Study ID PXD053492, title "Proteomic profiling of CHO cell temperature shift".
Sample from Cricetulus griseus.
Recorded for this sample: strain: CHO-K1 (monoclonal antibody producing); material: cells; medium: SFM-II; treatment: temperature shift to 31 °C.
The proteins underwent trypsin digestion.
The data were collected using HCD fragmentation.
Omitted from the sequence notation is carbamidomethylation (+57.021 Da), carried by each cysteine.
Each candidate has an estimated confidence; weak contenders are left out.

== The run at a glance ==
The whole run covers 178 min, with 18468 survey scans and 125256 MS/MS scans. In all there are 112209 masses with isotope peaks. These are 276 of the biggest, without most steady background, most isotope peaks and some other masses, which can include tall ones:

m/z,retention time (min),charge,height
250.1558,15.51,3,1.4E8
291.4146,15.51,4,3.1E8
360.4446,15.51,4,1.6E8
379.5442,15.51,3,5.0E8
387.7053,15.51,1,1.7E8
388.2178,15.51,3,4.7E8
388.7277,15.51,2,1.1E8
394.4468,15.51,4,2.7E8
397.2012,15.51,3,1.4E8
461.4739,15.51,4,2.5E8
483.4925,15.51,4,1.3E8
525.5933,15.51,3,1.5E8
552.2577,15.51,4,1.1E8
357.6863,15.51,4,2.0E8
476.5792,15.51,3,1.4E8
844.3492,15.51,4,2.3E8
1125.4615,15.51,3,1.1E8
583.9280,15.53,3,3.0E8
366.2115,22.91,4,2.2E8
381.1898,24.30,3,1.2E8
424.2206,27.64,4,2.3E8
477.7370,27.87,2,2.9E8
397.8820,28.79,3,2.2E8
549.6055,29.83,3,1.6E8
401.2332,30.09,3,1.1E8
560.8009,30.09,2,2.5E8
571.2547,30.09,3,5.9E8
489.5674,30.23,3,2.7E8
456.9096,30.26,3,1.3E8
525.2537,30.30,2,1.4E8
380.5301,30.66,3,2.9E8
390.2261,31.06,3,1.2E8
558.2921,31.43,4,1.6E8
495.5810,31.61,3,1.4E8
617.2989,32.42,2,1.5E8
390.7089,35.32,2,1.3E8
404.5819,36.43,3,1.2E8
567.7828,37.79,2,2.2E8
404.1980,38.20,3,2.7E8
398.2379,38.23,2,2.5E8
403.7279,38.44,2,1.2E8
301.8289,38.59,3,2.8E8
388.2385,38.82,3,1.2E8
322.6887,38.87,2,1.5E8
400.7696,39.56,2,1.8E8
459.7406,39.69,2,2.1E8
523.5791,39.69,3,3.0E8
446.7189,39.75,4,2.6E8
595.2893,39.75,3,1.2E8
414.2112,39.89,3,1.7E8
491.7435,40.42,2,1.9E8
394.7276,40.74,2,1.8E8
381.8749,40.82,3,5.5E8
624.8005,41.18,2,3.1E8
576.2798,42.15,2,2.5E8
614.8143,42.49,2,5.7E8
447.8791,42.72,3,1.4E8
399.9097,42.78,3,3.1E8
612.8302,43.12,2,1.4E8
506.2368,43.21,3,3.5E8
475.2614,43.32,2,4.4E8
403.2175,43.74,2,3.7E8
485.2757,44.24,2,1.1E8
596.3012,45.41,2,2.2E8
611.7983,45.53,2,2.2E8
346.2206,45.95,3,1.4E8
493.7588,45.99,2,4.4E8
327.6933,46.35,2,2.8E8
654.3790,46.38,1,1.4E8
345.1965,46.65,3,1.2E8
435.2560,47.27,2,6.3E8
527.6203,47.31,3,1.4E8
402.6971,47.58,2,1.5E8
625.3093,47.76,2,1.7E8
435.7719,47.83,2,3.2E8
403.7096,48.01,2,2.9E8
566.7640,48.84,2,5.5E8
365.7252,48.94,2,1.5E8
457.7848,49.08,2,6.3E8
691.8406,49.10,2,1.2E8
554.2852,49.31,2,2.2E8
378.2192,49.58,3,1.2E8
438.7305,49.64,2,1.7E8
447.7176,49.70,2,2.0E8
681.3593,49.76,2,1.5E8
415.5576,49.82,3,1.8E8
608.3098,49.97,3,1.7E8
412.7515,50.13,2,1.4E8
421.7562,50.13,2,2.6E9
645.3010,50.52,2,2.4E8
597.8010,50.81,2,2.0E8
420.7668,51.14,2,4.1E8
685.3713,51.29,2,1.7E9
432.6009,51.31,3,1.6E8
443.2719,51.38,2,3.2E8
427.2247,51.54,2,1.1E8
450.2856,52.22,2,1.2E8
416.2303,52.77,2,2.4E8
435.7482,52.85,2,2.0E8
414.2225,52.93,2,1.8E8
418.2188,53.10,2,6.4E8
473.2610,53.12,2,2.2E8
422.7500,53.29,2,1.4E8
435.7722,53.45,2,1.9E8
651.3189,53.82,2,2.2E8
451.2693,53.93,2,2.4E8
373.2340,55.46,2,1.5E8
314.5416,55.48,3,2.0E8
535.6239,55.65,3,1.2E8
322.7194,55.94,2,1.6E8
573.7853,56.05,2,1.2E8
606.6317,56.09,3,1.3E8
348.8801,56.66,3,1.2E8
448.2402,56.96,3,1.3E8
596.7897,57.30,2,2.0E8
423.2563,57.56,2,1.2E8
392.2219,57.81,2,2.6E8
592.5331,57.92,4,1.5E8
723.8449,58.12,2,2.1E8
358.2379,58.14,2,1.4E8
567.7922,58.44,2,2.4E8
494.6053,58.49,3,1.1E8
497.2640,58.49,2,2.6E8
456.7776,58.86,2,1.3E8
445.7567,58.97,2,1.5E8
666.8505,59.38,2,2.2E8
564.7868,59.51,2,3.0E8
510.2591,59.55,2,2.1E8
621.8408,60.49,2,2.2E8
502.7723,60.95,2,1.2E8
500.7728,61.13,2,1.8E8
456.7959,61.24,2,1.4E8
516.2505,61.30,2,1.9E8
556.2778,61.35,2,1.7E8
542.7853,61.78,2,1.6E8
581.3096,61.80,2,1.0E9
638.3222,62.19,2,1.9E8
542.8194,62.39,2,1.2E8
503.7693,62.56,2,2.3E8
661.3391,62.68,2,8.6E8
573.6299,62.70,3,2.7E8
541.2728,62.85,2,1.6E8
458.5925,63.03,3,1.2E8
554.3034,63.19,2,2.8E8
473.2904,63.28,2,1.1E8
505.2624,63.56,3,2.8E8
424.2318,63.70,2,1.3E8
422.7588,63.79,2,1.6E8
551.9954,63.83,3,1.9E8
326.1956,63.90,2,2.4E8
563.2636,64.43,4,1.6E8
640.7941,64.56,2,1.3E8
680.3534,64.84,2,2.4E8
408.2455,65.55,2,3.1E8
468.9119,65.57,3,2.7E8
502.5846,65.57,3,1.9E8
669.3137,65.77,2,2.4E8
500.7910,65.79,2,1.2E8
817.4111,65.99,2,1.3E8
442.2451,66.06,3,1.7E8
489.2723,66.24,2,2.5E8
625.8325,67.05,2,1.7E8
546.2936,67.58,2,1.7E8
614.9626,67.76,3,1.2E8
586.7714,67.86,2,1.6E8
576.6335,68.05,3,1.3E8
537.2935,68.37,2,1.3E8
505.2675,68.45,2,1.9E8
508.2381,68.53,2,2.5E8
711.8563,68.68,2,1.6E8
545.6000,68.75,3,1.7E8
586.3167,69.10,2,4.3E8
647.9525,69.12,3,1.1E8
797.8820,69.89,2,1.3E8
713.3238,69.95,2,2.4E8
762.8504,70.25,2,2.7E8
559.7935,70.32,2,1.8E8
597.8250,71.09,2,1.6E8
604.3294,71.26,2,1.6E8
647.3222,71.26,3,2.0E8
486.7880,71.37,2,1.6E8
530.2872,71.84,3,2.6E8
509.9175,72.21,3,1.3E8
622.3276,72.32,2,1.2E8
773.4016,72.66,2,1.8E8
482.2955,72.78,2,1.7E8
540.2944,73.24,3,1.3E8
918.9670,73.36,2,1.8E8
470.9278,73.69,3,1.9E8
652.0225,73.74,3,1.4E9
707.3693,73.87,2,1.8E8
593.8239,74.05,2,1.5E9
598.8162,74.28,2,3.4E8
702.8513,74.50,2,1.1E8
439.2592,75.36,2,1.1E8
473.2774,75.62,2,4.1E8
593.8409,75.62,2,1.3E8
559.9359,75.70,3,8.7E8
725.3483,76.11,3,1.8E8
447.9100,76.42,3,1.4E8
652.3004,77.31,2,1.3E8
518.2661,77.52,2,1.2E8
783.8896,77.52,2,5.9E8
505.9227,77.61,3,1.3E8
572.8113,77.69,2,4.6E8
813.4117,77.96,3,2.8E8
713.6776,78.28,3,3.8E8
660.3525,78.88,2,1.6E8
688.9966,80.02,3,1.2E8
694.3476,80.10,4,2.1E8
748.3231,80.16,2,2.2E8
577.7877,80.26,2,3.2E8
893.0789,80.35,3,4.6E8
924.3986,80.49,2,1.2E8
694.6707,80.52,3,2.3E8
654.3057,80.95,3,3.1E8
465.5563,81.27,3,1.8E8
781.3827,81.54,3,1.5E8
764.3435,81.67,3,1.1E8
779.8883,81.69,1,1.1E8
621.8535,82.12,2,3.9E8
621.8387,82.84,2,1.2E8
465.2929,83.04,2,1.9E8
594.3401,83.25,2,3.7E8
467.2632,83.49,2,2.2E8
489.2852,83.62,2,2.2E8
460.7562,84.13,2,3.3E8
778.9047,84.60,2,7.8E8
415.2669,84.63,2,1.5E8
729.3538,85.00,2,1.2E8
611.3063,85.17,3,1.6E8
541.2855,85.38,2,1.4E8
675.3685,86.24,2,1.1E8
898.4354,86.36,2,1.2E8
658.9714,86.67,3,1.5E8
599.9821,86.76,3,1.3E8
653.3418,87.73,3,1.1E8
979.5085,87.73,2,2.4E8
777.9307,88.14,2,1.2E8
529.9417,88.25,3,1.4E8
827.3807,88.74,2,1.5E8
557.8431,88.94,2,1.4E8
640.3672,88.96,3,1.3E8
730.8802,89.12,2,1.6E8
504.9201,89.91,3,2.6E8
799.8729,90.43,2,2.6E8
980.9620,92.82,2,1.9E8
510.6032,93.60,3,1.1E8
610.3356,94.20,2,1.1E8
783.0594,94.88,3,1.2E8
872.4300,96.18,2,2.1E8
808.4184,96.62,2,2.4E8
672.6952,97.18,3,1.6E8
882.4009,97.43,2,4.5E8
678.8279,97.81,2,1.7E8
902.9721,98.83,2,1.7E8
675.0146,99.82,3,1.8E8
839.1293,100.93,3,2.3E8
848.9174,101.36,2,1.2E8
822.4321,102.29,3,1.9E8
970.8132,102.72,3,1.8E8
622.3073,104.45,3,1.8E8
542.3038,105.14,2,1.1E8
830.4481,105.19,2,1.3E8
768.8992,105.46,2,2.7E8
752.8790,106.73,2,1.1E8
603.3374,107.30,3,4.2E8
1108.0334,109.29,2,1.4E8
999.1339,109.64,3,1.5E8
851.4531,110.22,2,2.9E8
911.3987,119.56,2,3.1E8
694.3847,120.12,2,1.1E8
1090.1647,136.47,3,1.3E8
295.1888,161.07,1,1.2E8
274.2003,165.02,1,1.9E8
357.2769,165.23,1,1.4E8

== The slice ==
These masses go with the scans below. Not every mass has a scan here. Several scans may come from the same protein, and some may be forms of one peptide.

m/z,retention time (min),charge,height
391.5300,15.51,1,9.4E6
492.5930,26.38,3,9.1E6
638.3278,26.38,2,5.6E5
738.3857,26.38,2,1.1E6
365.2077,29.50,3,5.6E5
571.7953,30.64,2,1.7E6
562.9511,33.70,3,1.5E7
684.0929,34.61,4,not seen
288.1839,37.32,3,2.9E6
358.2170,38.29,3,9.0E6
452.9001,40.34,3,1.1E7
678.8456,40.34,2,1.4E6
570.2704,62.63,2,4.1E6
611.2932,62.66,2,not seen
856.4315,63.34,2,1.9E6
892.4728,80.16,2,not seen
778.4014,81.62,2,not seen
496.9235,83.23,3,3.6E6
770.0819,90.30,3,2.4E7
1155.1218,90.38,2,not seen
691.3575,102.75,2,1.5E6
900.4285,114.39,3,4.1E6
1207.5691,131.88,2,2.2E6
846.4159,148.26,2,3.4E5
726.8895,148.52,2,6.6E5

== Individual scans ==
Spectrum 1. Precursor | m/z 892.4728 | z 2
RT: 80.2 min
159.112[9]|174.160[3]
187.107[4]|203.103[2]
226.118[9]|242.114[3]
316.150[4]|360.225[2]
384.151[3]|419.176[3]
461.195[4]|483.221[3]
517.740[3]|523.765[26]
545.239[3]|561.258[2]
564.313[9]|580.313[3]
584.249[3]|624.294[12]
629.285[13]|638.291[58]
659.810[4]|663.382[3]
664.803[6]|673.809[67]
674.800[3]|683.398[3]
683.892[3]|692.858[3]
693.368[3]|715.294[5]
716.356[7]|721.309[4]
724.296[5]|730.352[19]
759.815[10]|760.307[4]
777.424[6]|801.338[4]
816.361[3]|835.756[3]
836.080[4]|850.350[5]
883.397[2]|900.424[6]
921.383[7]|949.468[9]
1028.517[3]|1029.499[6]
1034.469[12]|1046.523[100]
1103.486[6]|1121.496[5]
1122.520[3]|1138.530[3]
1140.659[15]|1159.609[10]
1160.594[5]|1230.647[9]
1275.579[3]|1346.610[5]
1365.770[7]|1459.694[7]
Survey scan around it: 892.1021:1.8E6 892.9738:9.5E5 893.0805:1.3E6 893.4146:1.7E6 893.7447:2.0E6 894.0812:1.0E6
Ranking: {"TTDTPQPLENSLLVQK": "60%"}
Protein: LisH domain and HEAT repeat-containing protein (H671_5g14808, A0A061I5P3), if the peptide is right
Fragment ions:
1140.66	y10
1365.77	y12
203.10	b2
419.18	b4

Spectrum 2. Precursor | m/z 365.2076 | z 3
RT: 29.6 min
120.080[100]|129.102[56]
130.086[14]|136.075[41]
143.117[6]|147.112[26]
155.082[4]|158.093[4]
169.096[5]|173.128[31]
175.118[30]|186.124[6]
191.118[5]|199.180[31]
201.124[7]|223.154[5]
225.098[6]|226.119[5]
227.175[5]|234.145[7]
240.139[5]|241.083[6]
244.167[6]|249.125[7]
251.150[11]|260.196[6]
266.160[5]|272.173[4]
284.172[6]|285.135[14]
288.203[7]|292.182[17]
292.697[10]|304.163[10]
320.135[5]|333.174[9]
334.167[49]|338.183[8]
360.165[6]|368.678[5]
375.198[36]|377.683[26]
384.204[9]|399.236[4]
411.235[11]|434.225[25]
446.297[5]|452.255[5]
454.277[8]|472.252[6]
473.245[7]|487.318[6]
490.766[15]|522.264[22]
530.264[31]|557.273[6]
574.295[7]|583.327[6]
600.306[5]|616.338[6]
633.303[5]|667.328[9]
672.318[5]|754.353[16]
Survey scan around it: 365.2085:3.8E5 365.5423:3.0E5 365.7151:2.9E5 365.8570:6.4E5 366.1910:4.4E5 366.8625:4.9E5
Ranking: {"LLLSHGSNPR": "99%"}
Protein: Ankyrin repeat domain-containing protein 23 (I79_004093, G3H1R1)
Fragment ions:
175.12	y1
272.17	y2
473.25	y4
530.26	y5
667.33	y6
334.17	y6(2+)
754.35	y7
377.68	y7(2+)
434.23	y8(2+)
490.77	y9(2+)
227.18	b2
158.09	y1-NH3
368.68	y7-H2O(2+)
199.18	a2
338.18	internal LSH
Probable second peptide in the scan: NKPAYFAER [z=3] - y2 304.16, y3 375.20, b4 411.24, y4 522.26, b5 574.30

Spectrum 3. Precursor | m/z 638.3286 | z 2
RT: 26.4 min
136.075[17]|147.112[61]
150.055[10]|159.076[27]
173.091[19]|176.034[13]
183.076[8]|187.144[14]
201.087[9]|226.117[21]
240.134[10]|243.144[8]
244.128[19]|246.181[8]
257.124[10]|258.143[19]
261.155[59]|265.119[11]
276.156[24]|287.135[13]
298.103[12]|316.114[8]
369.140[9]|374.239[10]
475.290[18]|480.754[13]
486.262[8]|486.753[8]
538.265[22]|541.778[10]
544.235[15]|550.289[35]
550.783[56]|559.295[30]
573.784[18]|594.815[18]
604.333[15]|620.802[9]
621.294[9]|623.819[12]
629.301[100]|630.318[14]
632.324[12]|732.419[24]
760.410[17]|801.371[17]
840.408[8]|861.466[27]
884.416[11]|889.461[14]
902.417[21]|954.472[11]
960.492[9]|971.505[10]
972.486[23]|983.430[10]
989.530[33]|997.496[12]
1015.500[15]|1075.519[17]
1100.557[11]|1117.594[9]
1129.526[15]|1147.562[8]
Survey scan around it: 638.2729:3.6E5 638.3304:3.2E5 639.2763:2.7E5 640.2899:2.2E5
Ranking: {"SAQQEKETINK": "99%"}
Protein: ATP synthase subunit b (Atp5pb, A0A8C2M2B3)
Fragment ions:
147.11	y1
261.16	y2
374.24	y3
475.29	y4
604.33	y5
732.42	y6
861.47	y7
989.53	y8
1117.59	y9
559.30	y9(2+)
594.82	y10(2+)
159.08	b2
287.14	b3
544.24	b5
801.37	b7
902.42	b8
1015.50	b9
243.14	y2-H2O
244.13	y2-NH3
971.51	y8-H2O
972.49	y8-NH3
486.26	y8-H2O(2+)
486.75	y8-NH3(2+)
1100.56	y9-NH3
550.29	y9-H2O(2+)
550.78	y9-NH3(2+)
884.42	b8-H2O
997.50	b9-H2O
240.13	internal EK-H2O
257.12	internal QQ
258.14	internal EK

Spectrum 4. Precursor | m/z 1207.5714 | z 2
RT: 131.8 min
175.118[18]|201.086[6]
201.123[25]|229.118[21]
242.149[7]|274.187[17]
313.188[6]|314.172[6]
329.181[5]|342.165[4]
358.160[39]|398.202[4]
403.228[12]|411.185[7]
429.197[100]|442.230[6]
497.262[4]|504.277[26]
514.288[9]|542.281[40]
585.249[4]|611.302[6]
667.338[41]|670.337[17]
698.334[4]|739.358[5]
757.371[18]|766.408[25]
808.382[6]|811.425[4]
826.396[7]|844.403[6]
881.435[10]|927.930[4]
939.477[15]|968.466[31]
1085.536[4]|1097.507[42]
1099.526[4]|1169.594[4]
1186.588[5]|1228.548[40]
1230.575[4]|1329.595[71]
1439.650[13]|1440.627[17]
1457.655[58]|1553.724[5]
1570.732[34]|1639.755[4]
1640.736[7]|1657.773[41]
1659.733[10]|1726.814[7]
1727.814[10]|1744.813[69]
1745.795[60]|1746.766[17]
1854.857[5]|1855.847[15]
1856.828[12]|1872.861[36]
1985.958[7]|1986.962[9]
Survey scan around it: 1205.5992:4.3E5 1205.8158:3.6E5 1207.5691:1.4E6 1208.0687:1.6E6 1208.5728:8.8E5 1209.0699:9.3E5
Ranking: {"DIEALQSSLQTMESDVYTEVR": "99%"}
Protein: Cytoskeleton-associated protein 4 isoform X2 (Ckap4, A0A9J7F639)
Fragment ions:
175.12	y1
274.19	y2
403.23	y3
504.28	y4
667.34	y5
766.41	y6
881.44	y7
968.47	y8
1097.51	y9
1228.55	y10
1329.60	y11
1457.66	y12
1570.73	y13
1657.77	y14
1744.81	y15
1872.86	y16
1985.96	y17
229.12	b2
358.16	b3
429.20	b4
542.28	b5
670.34	b6
757.37	b7
844.40	b8
1085.54	b10
1186.59	b11
1439.65	y12-H2O
1440.63	y12-NH3
1553.72	y13-NH3
1639.76	y14-H2O
1640.74	y14-NH3
1854.86	y16-H2O
1855.85	y16-NH3
927.93	y16-H2O(2+)
411.19	b4-H2O
739.36	b7-H2O
826.40	b8-H2O
939.48	b9-H2O
201.12	a2
514.29	a5
201.09	internal EA
242.15	internal LQ
313.19	internal ALQ
314.17	internal IEA
329.18	internal LQS
442.23	internal EALQ
1986.96	y17 M+1

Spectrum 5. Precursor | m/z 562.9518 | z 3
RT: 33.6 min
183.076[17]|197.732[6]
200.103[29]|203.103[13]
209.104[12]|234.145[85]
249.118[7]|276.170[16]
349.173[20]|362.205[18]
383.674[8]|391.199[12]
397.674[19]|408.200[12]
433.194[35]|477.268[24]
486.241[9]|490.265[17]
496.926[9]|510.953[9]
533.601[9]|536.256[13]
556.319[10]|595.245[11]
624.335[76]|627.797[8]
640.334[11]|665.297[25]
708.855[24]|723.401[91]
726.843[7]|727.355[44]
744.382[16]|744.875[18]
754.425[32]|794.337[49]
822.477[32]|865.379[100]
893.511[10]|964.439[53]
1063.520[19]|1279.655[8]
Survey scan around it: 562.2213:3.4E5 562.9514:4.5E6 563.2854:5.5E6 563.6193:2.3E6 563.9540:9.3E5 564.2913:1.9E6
Ranking: {"AQAHGAEEAVVFKDSK": "99%"}
Protein: Cytoskeleton-associated protein 4 isoform X2 (Ckap4, A0A9J7F639)
Fragment ions:
234.15	y2
349.17	y3
477.27	y4
624.34	y5
723.40	y6
362.21	y6(2+)
822.48	y7
893.51	y8
1279.66	y12
640.33	y12(2+)
708.86	y13(2+)
744.38	y14(2+)
200.10	b2
408.20	b4
536.26	b6
665.30	b7
794.34	b8
397.67	b8(2+)
865.38	b9
433.19	b9(2+)
964.44	b10
1063.52	b11
727.36	b14(2+)
183.08	b2-NH3
209.10	internal AH
276.17	internal FK
391.20	internal FKD
490.27	internal VFKD

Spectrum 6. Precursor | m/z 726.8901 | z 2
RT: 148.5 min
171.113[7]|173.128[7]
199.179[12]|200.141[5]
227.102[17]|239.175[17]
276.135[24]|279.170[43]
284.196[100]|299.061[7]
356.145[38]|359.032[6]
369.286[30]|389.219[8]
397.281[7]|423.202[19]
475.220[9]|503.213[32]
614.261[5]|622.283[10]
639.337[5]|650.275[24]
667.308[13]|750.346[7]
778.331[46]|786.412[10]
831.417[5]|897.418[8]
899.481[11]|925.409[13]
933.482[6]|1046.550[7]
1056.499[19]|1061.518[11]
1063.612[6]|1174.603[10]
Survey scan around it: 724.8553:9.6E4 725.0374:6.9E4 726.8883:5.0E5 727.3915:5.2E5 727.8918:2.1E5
Ranking: {"LGLIPEEFFQFL": "99%"}
Protein: ATP synthase subunit b (Atp5pb, A0A8C2M2B3)
Fragment ions:
279.17	y2
1056.50	y8
171.11	b2
284.20	b3
397.28	b4
899.48	b8
1046.55	b9
1174.60	b10
389.22	y3-H2O
369.29	a4
356.15	internal PEE
423.20	internal FFQ
503.21	internal PEEF
650.28	internal PEEFF

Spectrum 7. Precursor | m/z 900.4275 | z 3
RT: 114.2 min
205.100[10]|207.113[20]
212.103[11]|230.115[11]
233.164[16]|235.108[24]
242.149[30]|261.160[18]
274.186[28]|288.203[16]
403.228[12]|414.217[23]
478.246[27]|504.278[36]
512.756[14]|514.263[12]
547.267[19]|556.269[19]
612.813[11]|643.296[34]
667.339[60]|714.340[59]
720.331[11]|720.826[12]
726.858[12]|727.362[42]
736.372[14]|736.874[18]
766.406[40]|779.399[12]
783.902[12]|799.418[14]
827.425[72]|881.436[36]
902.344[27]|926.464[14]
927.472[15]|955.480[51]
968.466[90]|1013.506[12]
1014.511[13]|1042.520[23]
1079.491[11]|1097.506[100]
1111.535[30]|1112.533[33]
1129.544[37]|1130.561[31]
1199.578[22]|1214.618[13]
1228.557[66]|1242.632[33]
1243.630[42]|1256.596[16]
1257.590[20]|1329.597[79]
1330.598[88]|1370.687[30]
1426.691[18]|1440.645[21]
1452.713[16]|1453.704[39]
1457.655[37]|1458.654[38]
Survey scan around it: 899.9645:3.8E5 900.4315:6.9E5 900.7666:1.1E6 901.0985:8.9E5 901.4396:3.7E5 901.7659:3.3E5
Compared with scan 4, the neutral mass is about 285.13 Da heavier. The peaks in common include scan 4's y5, y6, y7, y8, y9, y10, y11 and y12. Moved by the same mass: scan 4's b2 to 514.26 (b4 here), b3 to 643.30 (b5 here), b4 to 714.34 (b6 here), b5 to 827.43 (b7 here), b6 to 955.48 (b8 here).
Ranking: {"ERDIEALQSSLQTMESDVYTEVR": "99%"}
Protein: Cytoskeleton-associated protein 4 isoform X2 (Ckap4, A0A9J7F639)
Fragment ions:
274.19	y2
403.23	y3
504.28	y4
667.34	y5
766.41	y6
881.44	y7
968.47	y8
1097.51	y9
1228.56	y10
1329.60	y11
1457.66	y12
514.26	b4
643.30	b5
714.34	b6
827.43	b7
414.22	b7(2+)
955.48	b8
478.25	b8(2+)
1042.52	b9
1129.54	b10
1242.63	b11
1370.69	b12
736.37	b13(2+)
1079.49	y9-H2O
1440.65	y12-NH3
720.33	y12-H2O(2+)
720.83	y12-NH3(2+)
512.76	b9-H2O(2+)
1111.54	b10-H2O
1112.53	b10-NH3
556.27	b10-H2O(2+)
612.81	b11-H2O(2+)
727.36	b13-H2O(2+)
212.10	internal QT-H2O
230.12	internal QT
242.15	internal LQ
736.87	b13(2+) M+1
1243.63	b11 M+1
1330.60	y11 M+1
1458.65	y12 M+1
Probable second peptide in the scan: AYLPVNESFGFTADLR [z=2] - b2 235.11, y2 288.20, y7 779.40, y9 1013.51, y11 1256.60, y13 1452.71

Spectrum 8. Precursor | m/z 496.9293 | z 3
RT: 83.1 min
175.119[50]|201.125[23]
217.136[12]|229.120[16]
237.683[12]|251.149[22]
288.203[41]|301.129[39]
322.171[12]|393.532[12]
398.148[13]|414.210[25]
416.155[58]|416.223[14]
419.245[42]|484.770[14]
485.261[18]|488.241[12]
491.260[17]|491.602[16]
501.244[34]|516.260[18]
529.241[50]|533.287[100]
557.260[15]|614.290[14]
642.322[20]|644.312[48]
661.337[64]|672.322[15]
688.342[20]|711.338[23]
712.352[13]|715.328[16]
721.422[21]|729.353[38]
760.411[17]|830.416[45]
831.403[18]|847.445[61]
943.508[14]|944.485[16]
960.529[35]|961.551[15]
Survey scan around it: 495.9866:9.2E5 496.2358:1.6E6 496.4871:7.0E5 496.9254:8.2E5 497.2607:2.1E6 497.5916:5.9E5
Ranking: {"LDYHISVQNMLR": "90%"}
Protein: ATP synthase subunit b (Atp5pb, A0A8C2M2B3)
Fragment ions:
175.12	y1
288.20	y2
419.25	y3
533.29	y4
661.34	y5
760.41	y6
847.45	y7
960.53	y8
688.34	y11(2+)
229.12	b2
529.24	b4
642.32	b5
729.35	b6
516.26	y4-NH3
644.31	y5-NH3
830.42	y7-NH3
943.51	y8-NH3
711.34	b6-H2O
201.13	a2
501.24	a4
251.15	internal HI
301.13	internal YH
414.21	internal YHI
416.16	internal DYH

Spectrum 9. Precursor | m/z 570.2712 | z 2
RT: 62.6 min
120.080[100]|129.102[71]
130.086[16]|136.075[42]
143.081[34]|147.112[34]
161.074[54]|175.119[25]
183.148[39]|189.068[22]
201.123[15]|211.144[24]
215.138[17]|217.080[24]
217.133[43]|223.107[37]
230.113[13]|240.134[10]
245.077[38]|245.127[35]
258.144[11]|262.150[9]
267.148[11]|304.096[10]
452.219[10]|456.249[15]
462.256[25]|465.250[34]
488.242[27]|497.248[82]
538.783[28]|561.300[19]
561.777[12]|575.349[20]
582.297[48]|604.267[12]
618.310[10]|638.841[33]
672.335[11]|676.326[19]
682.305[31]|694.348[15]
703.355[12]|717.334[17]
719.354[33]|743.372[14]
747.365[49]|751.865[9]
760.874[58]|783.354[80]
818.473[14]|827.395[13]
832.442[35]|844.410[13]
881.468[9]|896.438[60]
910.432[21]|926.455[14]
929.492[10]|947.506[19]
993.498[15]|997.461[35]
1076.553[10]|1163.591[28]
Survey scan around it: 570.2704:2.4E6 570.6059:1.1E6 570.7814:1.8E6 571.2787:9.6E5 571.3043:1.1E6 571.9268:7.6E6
Ranking: {"AASYADVWEK": "99%"}
Protein: Glycosyltransferase 8 domain-containing protein 1 (Glt8d1, A0A9J7F1L5)
Fragment ions:
147.11	y1
561.30	y4
676.33	y5
747.37	y6
910.43	y7
997.46	y8
143.08	b2
230.11	b3
129.10	y1-H2O
130.09	y1-NH3
258.14	y2-H2O
136.08	immonium Y

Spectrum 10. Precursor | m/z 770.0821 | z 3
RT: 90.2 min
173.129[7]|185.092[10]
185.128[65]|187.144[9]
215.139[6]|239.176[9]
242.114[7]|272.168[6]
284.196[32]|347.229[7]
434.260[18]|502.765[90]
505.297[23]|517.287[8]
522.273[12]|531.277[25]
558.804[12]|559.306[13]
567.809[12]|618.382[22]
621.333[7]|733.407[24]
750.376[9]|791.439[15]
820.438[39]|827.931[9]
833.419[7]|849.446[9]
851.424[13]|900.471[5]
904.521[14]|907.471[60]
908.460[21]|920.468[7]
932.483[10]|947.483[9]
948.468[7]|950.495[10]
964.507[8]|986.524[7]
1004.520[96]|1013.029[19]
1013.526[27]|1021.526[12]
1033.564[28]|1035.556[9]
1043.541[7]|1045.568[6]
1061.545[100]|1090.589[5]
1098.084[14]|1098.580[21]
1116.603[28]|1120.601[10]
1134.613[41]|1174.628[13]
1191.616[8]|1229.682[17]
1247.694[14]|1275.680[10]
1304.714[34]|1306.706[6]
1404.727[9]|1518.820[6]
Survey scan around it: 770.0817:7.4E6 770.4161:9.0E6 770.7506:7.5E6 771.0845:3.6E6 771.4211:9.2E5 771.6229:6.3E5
Ranking: {"LAVLQEHLETLGPSSDLASTVK": "99%"}
Protein: a variant or close relative of Cytoskeleton-associated protein 4 isoform X2 (Ckap4, A0A9J7F639)
Fragment ions:
347.23	y3
434.26	y4
505.30	y5
618.38	y6
733.41	y7
820.44	y8
907.47	y9
1004.52	y10
502.77	y10(2+)
1061.55	y11
531.28	y11(2+)
1174.63	y12
1275.68	y13
1404.73	y14
827.93	y16(2+)
1013.03	y19(2+)
1098.08	y21(2+)
185.13	b2
284.20	b3
791.44	b7
904.52	b8
1033.56	b9
517.29	b9(2+)
1134.61	b10
567.81	b10(2+)
1247.69	b11
1304.71	b12
986.52	y10-H2O
1043.54	y11-H2O
522.27	y11-H2O(2+)
947.48	y18-H2O(2+)
1116.60	b10-H2O
558.80	b10-H2O(2+)
1229.68	b11-H2O
185.09	internal PS
187.14	internal TL-CO
215.14	internal TL
242.11	internal GPS
559.31	b10-H2O(2+) M+1
1013.53	y19(2+) M+1
1098.58	y21(2+) M+1

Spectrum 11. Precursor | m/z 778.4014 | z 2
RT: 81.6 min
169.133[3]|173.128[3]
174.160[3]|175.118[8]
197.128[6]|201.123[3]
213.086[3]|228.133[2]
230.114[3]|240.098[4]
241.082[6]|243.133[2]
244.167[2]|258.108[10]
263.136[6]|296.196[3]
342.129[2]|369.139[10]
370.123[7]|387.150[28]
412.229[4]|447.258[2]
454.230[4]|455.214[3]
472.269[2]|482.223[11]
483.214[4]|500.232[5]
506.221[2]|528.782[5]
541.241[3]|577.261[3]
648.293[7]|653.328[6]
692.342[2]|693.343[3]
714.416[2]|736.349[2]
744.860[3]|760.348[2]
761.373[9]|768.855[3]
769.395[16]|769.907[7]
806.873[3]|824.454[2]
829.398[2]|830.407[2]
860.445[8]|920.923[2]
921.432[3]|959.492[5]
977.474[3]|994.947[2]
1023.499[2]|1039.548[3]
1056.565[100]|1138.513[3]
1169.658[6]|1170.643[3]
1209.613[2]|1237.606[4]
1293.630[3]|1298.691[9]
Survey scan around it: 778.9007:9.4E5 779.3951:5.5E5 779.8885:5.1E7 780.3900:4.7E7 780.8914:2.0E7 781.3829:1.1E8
Ranking: {"QEEIPVVIAASEDR": "99%"}
Protein: Glycosyltransferase 8 domain-containing protein 1 (Glt8d1, A0A9J7F1L5)
Fragment ions:
175.12	y1
506.22	y4
577.26	y5
648.29	y6
761.37	y7
860.45	y8
1056.57	y10
528.78	y10(2+)
1169.66	y11
1298.69	y12
258.11	b2
387.15	b3
500.23	b4
1039.55	y10-NH3
240.10	b2-H2O
241.08	b2-NH3
369.14	b3-H2O
370.12	b3-NH3
482.22	b4-H2O
230.11	a2
769.40	p-H2O(2+)
169.13	internal PV-CO
197.13	internal PV
243.13	internal EI
296.20	internal PVV

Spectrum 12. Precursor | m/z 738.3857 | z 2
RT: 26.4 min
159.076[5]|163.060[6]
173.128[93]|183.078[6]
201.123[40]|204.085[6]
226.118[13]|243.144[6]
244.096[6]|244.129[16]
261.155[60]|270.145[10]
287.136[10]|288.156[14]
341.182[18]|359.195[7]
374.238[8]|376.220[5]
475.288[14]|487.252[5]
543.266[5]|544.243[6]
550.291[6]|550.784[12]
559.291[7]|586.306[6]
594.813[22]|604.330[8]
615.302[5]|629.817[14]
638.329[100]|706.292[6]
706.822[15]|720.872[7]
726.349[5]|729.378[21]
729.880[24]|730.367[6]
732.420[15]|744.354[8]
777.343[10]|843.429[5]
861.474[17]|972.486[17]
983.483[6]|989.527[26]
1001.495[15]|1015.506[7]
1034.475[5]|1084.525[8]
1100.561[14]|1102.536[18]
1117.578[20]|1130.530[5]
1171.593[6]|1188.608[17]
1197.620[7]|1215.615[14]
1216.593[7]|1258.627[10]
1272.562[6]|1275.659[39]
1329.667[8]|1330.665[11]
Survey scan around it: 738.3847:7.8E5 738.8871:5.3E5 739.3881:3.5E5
Against scan 3, this peptide measures about 200.11 Da heavier. The two peak together, so the shorter may have broken off the longer in the ion source. The peaks in common include scan 3's y4, y5, y6, y7, y8, y9, y9(2+) and y10(2+). Shifted by that mass: scan 3's b2 to 359.20 (b4 here), b3 to 487.25 (b5 here), b5 to 744.35 (b7 here), b7 to 1001.50 (b9 here), b8 to 1102.54 (b10 here).
Ranking: {"SISAQQEKETINK": "99%"}
Protein: ATP synthase subunit b (Atp5pb, A0A8C2M2B3)
Fragment ions:
261.16	y2
374.24	y3
475.29	y4
604.33	y5
732.42	y6
861.47	y7
989.53	y8
1117.58	y9
559.29	y9(2+)
1188.61	y10
594.81	y10(2+)
1275.66	y11
638.33	y11(2+)
201.12	b2
288.16	b3
359.20	b4
487.25	b5
615.30	b6
744.35	b7
1001.50	b9
1102.54	b10
1215.62	b11
1329.67	b12
243.14	y2-H2O
244.13	y2-NH3
972.49	y8-NH3
1100.56	y9-NH3
550.29	y9-H2O(2+)
550.78	y9-NH3(2+)
1171.59	y10-NH3
586.31	y10-NH3(2+)
1258.63	y11-NH3
629.82	y11-NH3(2+)
270.15	b3-H2O
341.18	b4-H2O
726.35	b7-H2O
983.48	b9-H2O
1084.53	b10-H2O
543.27	b10-NH3(2+)
1197.62	b11-H2O
173.13	a2
729.38	p-H2O(2+)
729.88	p-NH3(2+)
159.08	internal SA
287.14	internal SAQ
1330.67	b12 M+1

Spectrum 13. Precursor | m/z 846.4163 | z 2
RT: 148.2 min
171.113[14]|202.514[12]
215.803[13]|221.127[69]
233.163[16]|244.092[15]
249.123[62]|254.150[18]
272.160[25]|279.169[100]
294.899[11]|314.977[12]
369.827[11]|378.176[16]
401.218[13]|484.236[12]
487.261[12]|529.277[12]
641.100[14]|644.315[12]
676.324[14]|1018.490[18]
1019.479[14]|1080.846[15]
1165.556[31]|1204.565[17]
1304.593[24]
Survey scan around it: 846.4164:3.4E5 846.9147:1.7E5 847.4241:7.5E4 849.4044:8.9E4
Ranking: {"GLTFQEVENFFTFL": "90%"}
Protein: Calcium uptake protein 1, mitochondrial (Micu1, A0A8C2QGM6)
Fragment ions:
279.17	y2
171.11	b2
272.16	b3
676.32	b6
1018.49	b9
1165.56	b10
254.15	b3-H2O
401.22	b4-H2O
529.28	b5-H2O
221.13	internal TF-CO
244.09	internal EN
249.12	internal TF

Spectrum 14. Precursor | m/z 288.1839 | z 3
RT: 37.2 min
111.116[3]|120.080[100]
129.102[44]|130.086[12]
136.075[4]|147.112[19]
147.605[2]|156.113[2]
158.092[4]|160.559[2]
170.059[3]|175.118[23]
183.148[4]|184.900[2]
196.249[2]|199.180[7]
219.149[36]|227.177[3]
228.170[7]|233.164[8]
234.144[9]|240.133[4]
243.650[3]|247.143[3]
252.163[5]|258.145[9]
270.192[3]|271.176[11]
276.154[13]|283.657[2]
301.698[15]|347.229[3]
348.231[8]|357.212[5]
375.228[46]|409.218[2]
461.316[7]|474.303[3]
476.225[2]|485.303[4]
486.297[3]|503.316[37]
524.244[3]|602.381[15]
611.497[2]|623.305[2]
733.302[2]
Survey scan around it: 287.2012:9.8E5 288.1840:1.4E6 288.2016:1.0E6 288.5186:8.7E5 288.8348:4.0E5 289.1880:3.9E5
Ranking: {"LFVKVEK": "99%"}
Protein: Cytoskeleton-associated protein 4 isoform X2 (Ckap4, A0A9J7F639)
Fragment ions:
147.11	y1
276.15	y2
375.23	y3
503.32	y4
252.16	y4(2+)
602.38	y5
301.70	y5(2+)
129.10	y1-H2O
130.09	y1-NH3
258.15	y2-H2O
357.21	y3-H2O
485.30	y4-H2O
486.30	y4-NH3
243.65	y4-NH3(2+)
233.16	a2
219.15	internal FV-CO
228.17	internal VK
247.14	internal FV
474.30	internal FVKV
120.08	immonium F

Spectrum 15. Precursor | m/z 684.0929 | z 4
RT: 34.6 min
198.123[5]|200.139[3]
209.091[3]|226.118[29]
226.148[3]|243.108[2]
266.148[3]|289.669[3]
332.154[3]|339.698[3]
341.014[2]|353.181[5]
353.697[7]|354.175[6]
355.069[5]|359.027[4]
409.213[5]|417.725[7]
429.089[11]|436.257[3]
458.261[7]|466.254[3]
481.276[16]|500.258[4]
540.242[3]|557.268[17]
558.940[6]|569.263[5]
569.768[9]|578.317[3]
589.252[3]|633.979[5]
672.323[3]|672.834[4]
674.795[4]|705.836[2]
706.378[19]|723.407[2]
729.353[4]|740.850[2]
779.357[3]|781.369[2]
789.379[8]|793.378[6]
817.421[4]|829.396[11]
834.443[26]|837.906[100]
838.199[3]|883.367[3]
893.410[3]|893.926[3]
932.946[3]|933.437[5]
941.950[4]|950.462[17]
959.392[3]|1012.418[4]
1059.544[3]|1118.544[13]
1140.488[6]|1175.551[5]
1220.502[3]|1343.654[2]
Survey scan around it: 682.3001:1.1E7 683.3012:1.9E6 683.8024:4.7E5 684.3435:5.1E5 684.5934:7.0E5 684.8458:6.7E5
Ranking: {"KPPSAPQQPQPPAPHPQQQHPQNQA": "99%"}
Protein: Cytoskeleton-associated protein 4 isoform X2 (Ckap4, A0A9J7F639)
Fragment ions:
332.15	y3
557.27	y5
1175.55	y10
740.85	y13(2+)
789.38	y14(2+)
837.91	y15(2+)
558.94	y15(3+)
633.98	y17(3+)
481.28	b5
289.67	b6(2+)
706.38	b7
353.70	b7(2+)
834.44	b8
417.73	b8(2+)
466.25	b9(2+)
1059.54	b10
540.24	y5-NH3
829.40	y15-NH3(2+)
893.41	y16-NH3(2+)
941.95	y17-NH3(2+)
1118.54	y20-NH3(2+)
817.42	b8-NH3
409.21	b8-NH3(2+)
198.12	internal PQ-CO
226.12	internal PQ
243.11	internal QN
266.15	internal PPA
353.18	internal PPSA
354.18	internal PQQ
500.26	internal PPAPH

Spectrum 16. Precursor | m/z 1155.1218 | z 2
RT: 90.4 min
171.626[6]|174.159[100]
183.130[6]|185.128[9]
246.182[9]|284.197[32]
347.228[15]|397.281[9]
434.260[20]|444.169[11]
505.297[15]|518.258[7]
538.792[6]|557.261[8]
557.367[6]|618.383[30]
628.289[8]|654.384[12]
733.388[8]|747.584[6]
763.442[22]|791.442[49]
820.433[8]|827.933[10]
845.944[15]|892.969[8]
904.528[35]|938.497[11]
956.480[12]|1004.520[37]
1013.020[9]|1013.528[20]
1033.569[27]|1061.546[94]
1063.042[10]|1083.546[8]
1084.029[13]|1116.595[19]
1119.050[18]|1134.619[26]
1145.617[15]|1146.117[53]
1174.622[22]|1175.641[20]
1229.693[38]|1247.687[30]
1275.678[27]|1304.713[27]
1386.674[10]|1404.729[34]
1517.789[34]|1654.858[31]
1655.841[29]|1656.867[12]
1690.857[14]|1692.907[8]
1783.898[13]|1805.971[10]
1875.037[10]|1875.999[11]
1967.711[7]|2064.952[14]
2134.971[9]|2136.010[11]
Ranking: {"LAVLQEHLETLGPSSDLASTVK at M+1": "99%"}
Protein: a variant or close relative of Cytoskeleton-associated protein 4 isoform X2 (Ckap4, A0A9J7F639)
Fragment ions:
246.18	y2
347.23	y3
434.26	y4
505.30	y5
618.38	y6
820.43	y8
1004.52	y10
1061.55	y11
1174.62	y12
1275.68	y13
1404.73	y14
1517.79	y15
1654.86	y16
827.93	y16(2+)
1783.90	y17
956.48	y18(2+)
1013.02	y19(2+)
185.13	b2
284.20	b3
397.28	b4
654.38	b6
791.44	b7
904.53	b8
1033.57	b9
1134.62	b10
1247.69	b11
1304.71	b12
1690.86	b16
845.94	b16(2+)
1116.60	b10-H2O
1229.69	b11-H2O
763.44	a7
1145.62	p-H2O(2+)
1146.12	p-NH3(2+)
1013.53	y19(2+) M+1

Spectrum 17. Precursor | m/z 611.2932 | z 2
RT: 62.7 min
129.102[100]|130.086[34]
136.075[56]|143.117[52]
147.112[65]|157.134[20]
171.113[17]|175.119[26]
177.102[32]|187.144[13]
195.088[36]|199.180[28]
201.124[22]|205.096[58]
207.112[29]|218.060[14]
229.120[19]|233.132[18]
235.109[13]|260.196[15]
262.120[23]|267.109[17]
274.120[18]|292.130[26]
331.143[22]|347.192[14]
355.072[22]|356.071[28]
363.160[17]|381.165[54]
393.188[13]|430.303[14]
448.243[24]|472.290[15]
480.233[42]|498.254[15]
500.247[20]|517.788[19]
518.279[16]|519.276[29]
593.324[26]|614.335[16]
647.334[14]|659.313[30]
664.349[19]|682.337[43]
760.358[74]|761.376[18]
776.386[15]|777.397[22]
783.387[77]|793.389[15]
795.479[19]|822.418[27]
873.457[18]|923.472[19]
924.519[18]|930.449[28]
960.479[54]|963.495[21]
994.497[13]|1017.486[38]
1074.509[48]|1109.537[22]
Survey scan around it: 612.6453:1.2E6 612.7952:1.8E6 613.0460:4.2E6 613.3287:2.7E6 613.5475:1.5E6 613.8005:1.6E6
Ranking: {"FGSFTYATAEK": "99%"}
Protein: Anaphase-promoting complex subunit 4 (Anapc4, A0A061IP22)
Fragment ions:
147.11	y1
347.19	y3
448.24	y4
519.28	y5
682.34	y6
783.39	y7
930.45	y8
1017.49	y9
1074.51	y10
205.10	b2
292.13	b3
129.10	y1-H2O
130.09	y1-NH3
274.12	b3-H2O
177.10	a2
136.08	immonium Y

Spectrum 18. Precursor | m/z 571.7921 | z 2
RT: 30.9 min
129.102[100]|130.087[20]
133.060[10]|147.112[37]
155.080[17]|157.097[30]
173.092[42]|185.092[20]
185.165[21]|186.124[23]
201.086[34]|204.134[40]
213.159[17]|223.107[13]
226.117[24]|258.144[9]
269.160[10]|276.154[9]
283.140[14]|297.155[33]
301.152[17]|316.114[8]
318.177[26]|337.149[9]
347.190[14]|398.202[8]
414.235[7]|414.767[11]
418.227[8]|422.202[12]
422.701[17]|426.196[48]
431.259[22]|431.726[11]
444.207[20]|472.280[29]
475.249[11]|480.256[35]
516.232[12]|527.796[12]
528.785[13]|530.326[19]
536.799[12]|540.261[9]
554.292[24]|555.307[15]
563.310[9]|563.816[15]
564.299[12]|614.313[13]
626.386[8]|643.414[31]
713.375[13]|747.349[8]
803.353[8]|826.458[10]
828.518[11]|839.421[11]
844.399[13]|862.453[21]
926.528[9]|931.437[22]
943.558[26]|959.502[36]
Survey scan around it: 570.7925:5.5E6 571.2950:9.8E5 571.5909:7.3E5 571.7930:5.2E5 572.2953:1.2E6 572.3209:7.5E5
Ranking: {"PSIPPASDTEK at M+1": "80%"}
Fragment ions:
147.11	y1
276.15	y2
747.35	y7
844.40	y8
422.70	y8(2+)
185.09	b2
563.31	b6
129.10	y1-H2O
130.09	y1-NH3
258.14	y2-H2O
157.10	a2

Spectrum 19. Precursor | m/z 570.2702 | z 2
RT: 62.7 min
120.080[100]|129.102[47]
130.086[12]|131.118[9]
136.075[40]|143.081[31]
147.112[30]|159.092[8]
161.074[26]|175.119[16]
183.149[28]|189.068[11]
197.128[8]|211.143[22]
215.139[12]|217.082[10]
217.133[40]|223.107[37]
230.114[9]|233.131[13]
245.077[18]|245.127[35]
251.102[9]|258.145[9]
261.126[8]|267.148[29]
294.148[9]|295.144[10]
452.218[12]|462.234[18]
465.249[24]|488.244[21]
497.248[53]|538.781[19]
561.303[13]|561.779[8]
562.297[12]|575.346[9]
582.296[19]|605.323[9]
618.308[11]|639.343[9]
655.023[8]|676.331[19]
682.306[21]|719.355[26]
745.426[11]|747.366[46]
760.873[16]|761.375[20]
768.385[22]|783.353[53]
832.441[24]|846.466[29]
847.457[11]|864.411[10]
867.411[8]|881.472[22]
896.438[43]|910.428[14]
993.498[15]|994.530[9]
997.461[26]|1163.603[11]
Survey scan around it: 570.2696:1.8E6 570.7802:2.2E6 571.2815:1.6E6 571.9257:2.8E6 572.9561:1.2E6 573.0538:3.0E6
Same precursor as scan 9 and at about the same time. The peaks in common include that scan's b2, b3, y1, y4, y5, y6, y7 and y8.
Ranking: {"AASYADVWEK": "99%"}
Protein: Glycosyltransferase 8 domain-containing protein 1 (Glt8d1, A0A9J7F1L5)
Fragment ions:
147.11	y1
462.23	y3
561.30	y4
676.33	y5
747.37	y6
910.43	y7
997.46	y8
143.08	b2
230.11	b3
129.10	y1-H2O
130.09	y1-NH3
258.15	y2-H2O
136.08	immonium Y
159.09	immonium W

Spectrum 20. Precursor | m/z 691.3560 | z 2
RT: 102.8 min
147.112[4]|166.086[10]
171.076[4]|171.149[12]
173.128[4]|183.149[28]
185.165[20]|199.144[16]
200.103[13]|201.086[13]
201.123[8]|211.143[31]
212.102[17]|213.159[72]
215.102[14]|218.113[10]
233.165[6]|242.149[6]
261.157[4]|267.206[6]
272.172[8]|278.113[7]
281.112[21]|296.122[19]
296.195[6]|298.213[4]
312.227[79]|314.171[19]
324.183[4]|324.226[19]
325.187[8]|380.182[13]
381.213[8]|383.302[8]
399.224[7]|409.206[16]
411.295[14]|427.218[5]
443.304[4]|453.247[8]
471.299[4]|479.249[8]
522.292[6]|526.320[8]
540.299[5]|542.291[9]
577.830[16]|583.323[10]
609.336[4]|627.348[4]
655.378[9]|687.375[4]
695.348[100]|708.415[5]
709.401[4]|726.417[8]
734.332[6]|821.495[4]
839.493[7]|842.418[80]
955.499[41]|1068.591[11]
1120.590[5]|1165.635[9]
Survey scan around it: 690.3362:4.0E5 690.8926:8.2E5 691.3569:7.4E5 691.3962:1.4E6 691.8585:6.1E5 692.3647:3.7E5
Ranking: {"ESPLLFPYYPR": "99%"}
Protein: Anaphase-promoting complex subunit 4 (Anapc4, A0A061IP22)
Fragment ions:
272.17	y2
695.35	y5
842.42	y6
955.50	y7
1068.59	y8
1165.64	y9
583.32	y9(2+)
427.22	b4
540.30	b5
687.38	b6
296.12	b3-H2O
409.21	b4-H2O
522.29	b5-H2O
399.22	a4
324.23	internal PLL
471.30	internal PLLF

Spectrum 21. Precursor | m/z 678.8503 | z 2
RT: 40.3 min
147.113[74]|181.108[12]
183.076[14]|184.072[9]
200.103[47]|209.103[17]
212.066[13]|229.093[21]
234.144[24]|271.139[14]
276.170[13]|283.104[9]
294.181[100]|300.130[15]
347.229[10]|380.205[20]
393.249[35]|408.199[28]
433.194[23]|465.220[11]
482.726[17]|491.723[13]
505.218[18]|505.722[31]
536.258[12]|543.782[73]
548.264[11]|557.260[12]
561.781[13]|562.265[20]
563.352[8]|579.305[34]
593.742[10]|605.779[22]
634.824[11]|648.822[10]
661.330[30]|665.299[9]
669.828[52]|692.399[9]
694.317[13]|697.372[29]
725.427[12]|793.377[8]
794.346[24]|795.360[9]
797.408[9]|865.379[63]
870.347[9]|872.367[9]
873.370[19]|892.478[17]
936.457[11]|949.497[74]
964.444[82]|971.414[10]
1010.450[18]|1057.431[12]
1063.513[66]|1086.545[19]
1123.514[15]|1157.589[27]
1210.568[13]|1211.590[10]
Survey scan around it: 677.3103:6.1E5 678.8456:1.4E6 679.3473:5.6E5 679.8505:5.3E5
Relative to scan 5, the neutral mass is about 330.15 Da lighter. Shared peaks include that scan's b4, b6, b7, b8, b9, b9(2+), b10 and b11. Moved by the same mass, divided by the ion's charge: that scan's y5 to 294.18 (y2 here), y6 to 393.25 (y3 here), y8 to 563.35 (y5 here), y12 to 949.50 (y9 here), y13(2+) to 543.78 (y10(2+) here).
Ranking: {"AQAHGAEEAVVFK": "99%"}
Protein: Cytoskeleton-associated protein 4 isoform X2 (Ckap4, A0A9J7F639)
Fragment ions:
147.11	y1
294.18	y2
393.25	y3
563.35	y5
692.40	y6
892.48	y8
949.50	y9
1086.55	y10
543.78	y10(2+)
1157.59	y11
579.31	y11(2+)
200.10	b2
271.14	b3
408.20	b4
465.22	b5
536.26	b6
665.30	b7
794.35	b8
865.38	b9
433.19	b9(2+)
964.44	b10
482.73	b10(2+)
1063.51	b11
1210.57	b12
276.17	y2-H2O
634.82	y12-NH3(2+)
183.08	b2-NH3
380.21	a4
936.46	a10
181.11	internal AH-CO
209.10	internal AH

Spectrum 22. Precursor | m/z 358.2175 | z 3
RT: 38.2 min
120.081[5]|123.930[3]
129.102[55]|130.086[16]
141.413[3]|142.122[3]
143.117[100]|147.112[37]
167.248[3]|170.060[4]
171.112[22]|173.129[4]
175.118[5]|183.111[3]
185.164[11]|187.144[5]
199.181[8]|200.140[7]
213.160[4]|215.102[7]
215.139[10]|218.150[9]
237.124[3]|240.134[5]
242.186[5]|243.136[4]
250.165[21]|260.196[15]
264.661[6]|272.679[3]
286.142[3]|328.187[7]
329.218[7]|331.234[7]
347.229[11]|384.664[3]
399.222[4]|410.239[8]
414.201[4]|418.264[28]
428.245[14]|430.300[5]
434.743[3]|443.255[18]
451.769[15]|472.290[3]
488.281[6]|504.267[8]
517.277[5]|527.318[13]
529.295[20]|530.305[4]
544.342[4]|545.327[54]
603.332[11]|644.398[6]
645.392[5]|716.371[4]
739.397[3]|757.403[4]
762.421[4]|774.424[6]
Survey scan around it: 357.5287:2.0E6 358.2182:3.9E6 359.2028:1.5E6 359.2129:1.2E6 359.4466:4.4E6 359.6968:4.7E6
Ranking: {"GLKEVQASLK": "99%"}
Protein: Cytoskeleton-associated protein 4 isoform X2 (Ckap4, A0A9J7F639)
Fragment ions:
147.11	y1
260.20	y2
347.23	y3
418.26	y4
645.39	y6
451.77	y8(2+)
171.11	b2
428.25	b4
527.32	b5
328.19	b6(2+)
129.10	y1-H2O
130.09	y1-NH3
242.19	y2-H2O
329.22	y3-H2O
529.30	y5-NH3
264.66	y5-H2O(2+)
757.40	y7-NH3
443.26	y8-NH3(2+)
410.24	b4-H2O
143.12	a2

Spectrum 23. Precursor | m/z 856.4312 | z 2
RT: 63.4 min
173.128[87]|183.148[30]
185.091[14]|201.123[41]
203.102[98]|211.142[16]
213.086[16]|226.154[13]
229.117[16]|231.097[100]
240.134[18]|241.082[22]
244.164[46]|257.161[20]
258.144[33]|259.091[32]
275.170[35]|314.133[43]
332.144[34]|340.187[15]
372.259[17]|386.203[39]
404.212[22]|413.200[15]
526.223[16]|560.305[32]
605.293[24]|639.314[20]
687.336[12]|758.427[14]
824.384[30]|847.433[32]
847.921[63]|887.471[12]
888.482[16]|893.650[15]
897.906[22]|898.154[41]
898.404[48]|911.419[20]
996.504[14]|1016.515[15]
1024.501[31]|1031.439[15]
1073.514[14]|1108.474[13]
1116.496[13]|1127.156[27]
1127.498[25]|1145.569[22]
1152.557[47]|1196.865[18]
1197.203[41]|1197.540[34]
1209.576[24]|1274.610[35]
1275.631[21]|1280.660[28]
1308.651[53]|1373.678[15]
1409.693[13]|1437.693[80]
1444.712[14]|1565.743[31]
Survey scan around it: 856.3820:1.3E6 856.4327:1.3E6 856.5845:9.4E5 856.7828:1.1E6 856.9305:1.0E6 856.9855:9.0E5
Ranking: {"[-17.0265]-QREELGQSLQGVEQK": "99%"}
Protein: Cytoskeleton-associated protein 4 isoform X2 (Ckap4, A0A9J7F639)
Fragment ions:
275.17	y2
404.21	y3
560.31	y5
888.48	y8
1444.71	y13
526.22	b4
639.31	b5
824.38	b7
911.42	b8
1024.50	b9
1152.56	b10
1209.58	b11
605.29	b11(2+)
1308.65	b12
1437.69	b13
1565.74	b14
257.16	y2-H2O
258.14	y2-NH3
386.20	y3-H2O
996.50	a9
1280.66	a12
1409.69	a13
847.43	p-H2O(2+)
847.92	p-NH3(2+)

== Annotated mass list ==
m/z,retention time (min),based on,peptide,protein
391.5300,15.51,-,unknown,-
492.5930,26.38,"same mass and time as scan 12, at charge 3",SISAQQEKETINK,Atp5pb
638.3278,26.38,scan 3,SAQQEKETINK,Atp5pb
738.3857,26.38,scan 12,SISAQQEKETINK,Atp5pb
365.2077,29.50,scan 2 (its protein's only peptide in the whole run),LLLSHGSNPR,Ankyrin repeat domain-containing protein 23 (G3H1R1) (rests on one peptide)
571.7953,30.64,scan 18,PSIPPASDTEK at M+1 (uncertain),-
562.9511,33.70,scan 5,AQAHGAEEAVVFKDSK,Ckap4
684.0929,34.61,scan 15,KPPSAPQQPQPPAPHPQQQHPQNQA,Ckap4
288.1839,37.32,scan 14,LFVKVEK,Ckap4
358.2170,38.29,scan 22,GLKEVQASLK,Ckap4
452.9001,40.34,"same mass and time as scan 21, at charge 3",AQAHGAEEAVVFK,Ckap4
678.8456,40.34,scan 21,AQAHGAEEAVVFK,Ckap4
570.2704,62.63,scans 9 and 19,AASYADVWEK,Glt8d1
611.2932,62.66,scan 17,FGSFTYATAEK,Anapc4
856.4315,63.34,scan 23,[-17.0265]-QREELGQSLQGVEQK,Ckap4
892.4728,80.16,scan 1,TTDTPQPLENSLLVQK (uncertain),"LisH domain and HEAT repeat-containing protein (A0A061I5P3), if the peptide is right"
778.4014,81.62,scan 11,QEEIPVVIAASEDR,Glt8d1
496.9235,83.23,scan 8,LDYHISVQNMLR,Atp5pb
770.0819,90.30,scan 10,LAVLQEHLETLGPSSDLASTVK,a variant or close relative of Ckap4
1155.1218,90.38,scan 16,LAVLQEHLETLGPSSDLASTVK at M+1,a variant or close relative of Ckap4
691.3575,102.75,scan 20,ESPLLFPYYPR,Anapc4
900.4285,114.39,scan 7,ERDIEALQSSLQTMESDVYTEVR,Ckap4
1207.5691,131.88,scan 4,DIEALQSSLQTMESDVYTEVR,Ckap4
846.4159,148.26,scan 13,GLTFQEVENFFTFL,Micu1
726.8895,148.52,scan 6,LGLIPEEFFQFL,Atp5pb

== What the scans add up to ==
- Scans 3, 6, 8 and 12: 4 peptides of ATP synthase subunit b (Atp5pb, A0A8C2M2B3). These scans cover residues 57-68, 198-209 and 227-239 of its 257 residues.
- Scans 4, 5, 7, 10, 14, 15, 16, 21, 22 and 23: 9 peptides of Cytoskeleton-associated protein 4 isoform X2 (Ckap4, A0A9J7F639) or of its close relatives.
- Scans 9, 11 and 19: 2 peptides of Glycosyltransferase 8 domain-containing protein 1 (Glt8d1, A0A9J7F1L5). These scans cover residues 63-76 and 339-348 of its 371 residues.
- Scans 17 and 20: 2 peptides of Anaphase-promoting complex subunit 4 (Anapc4, A0A061IP22). These scans cover residues 509-519 and 620-630 of its 821 residues.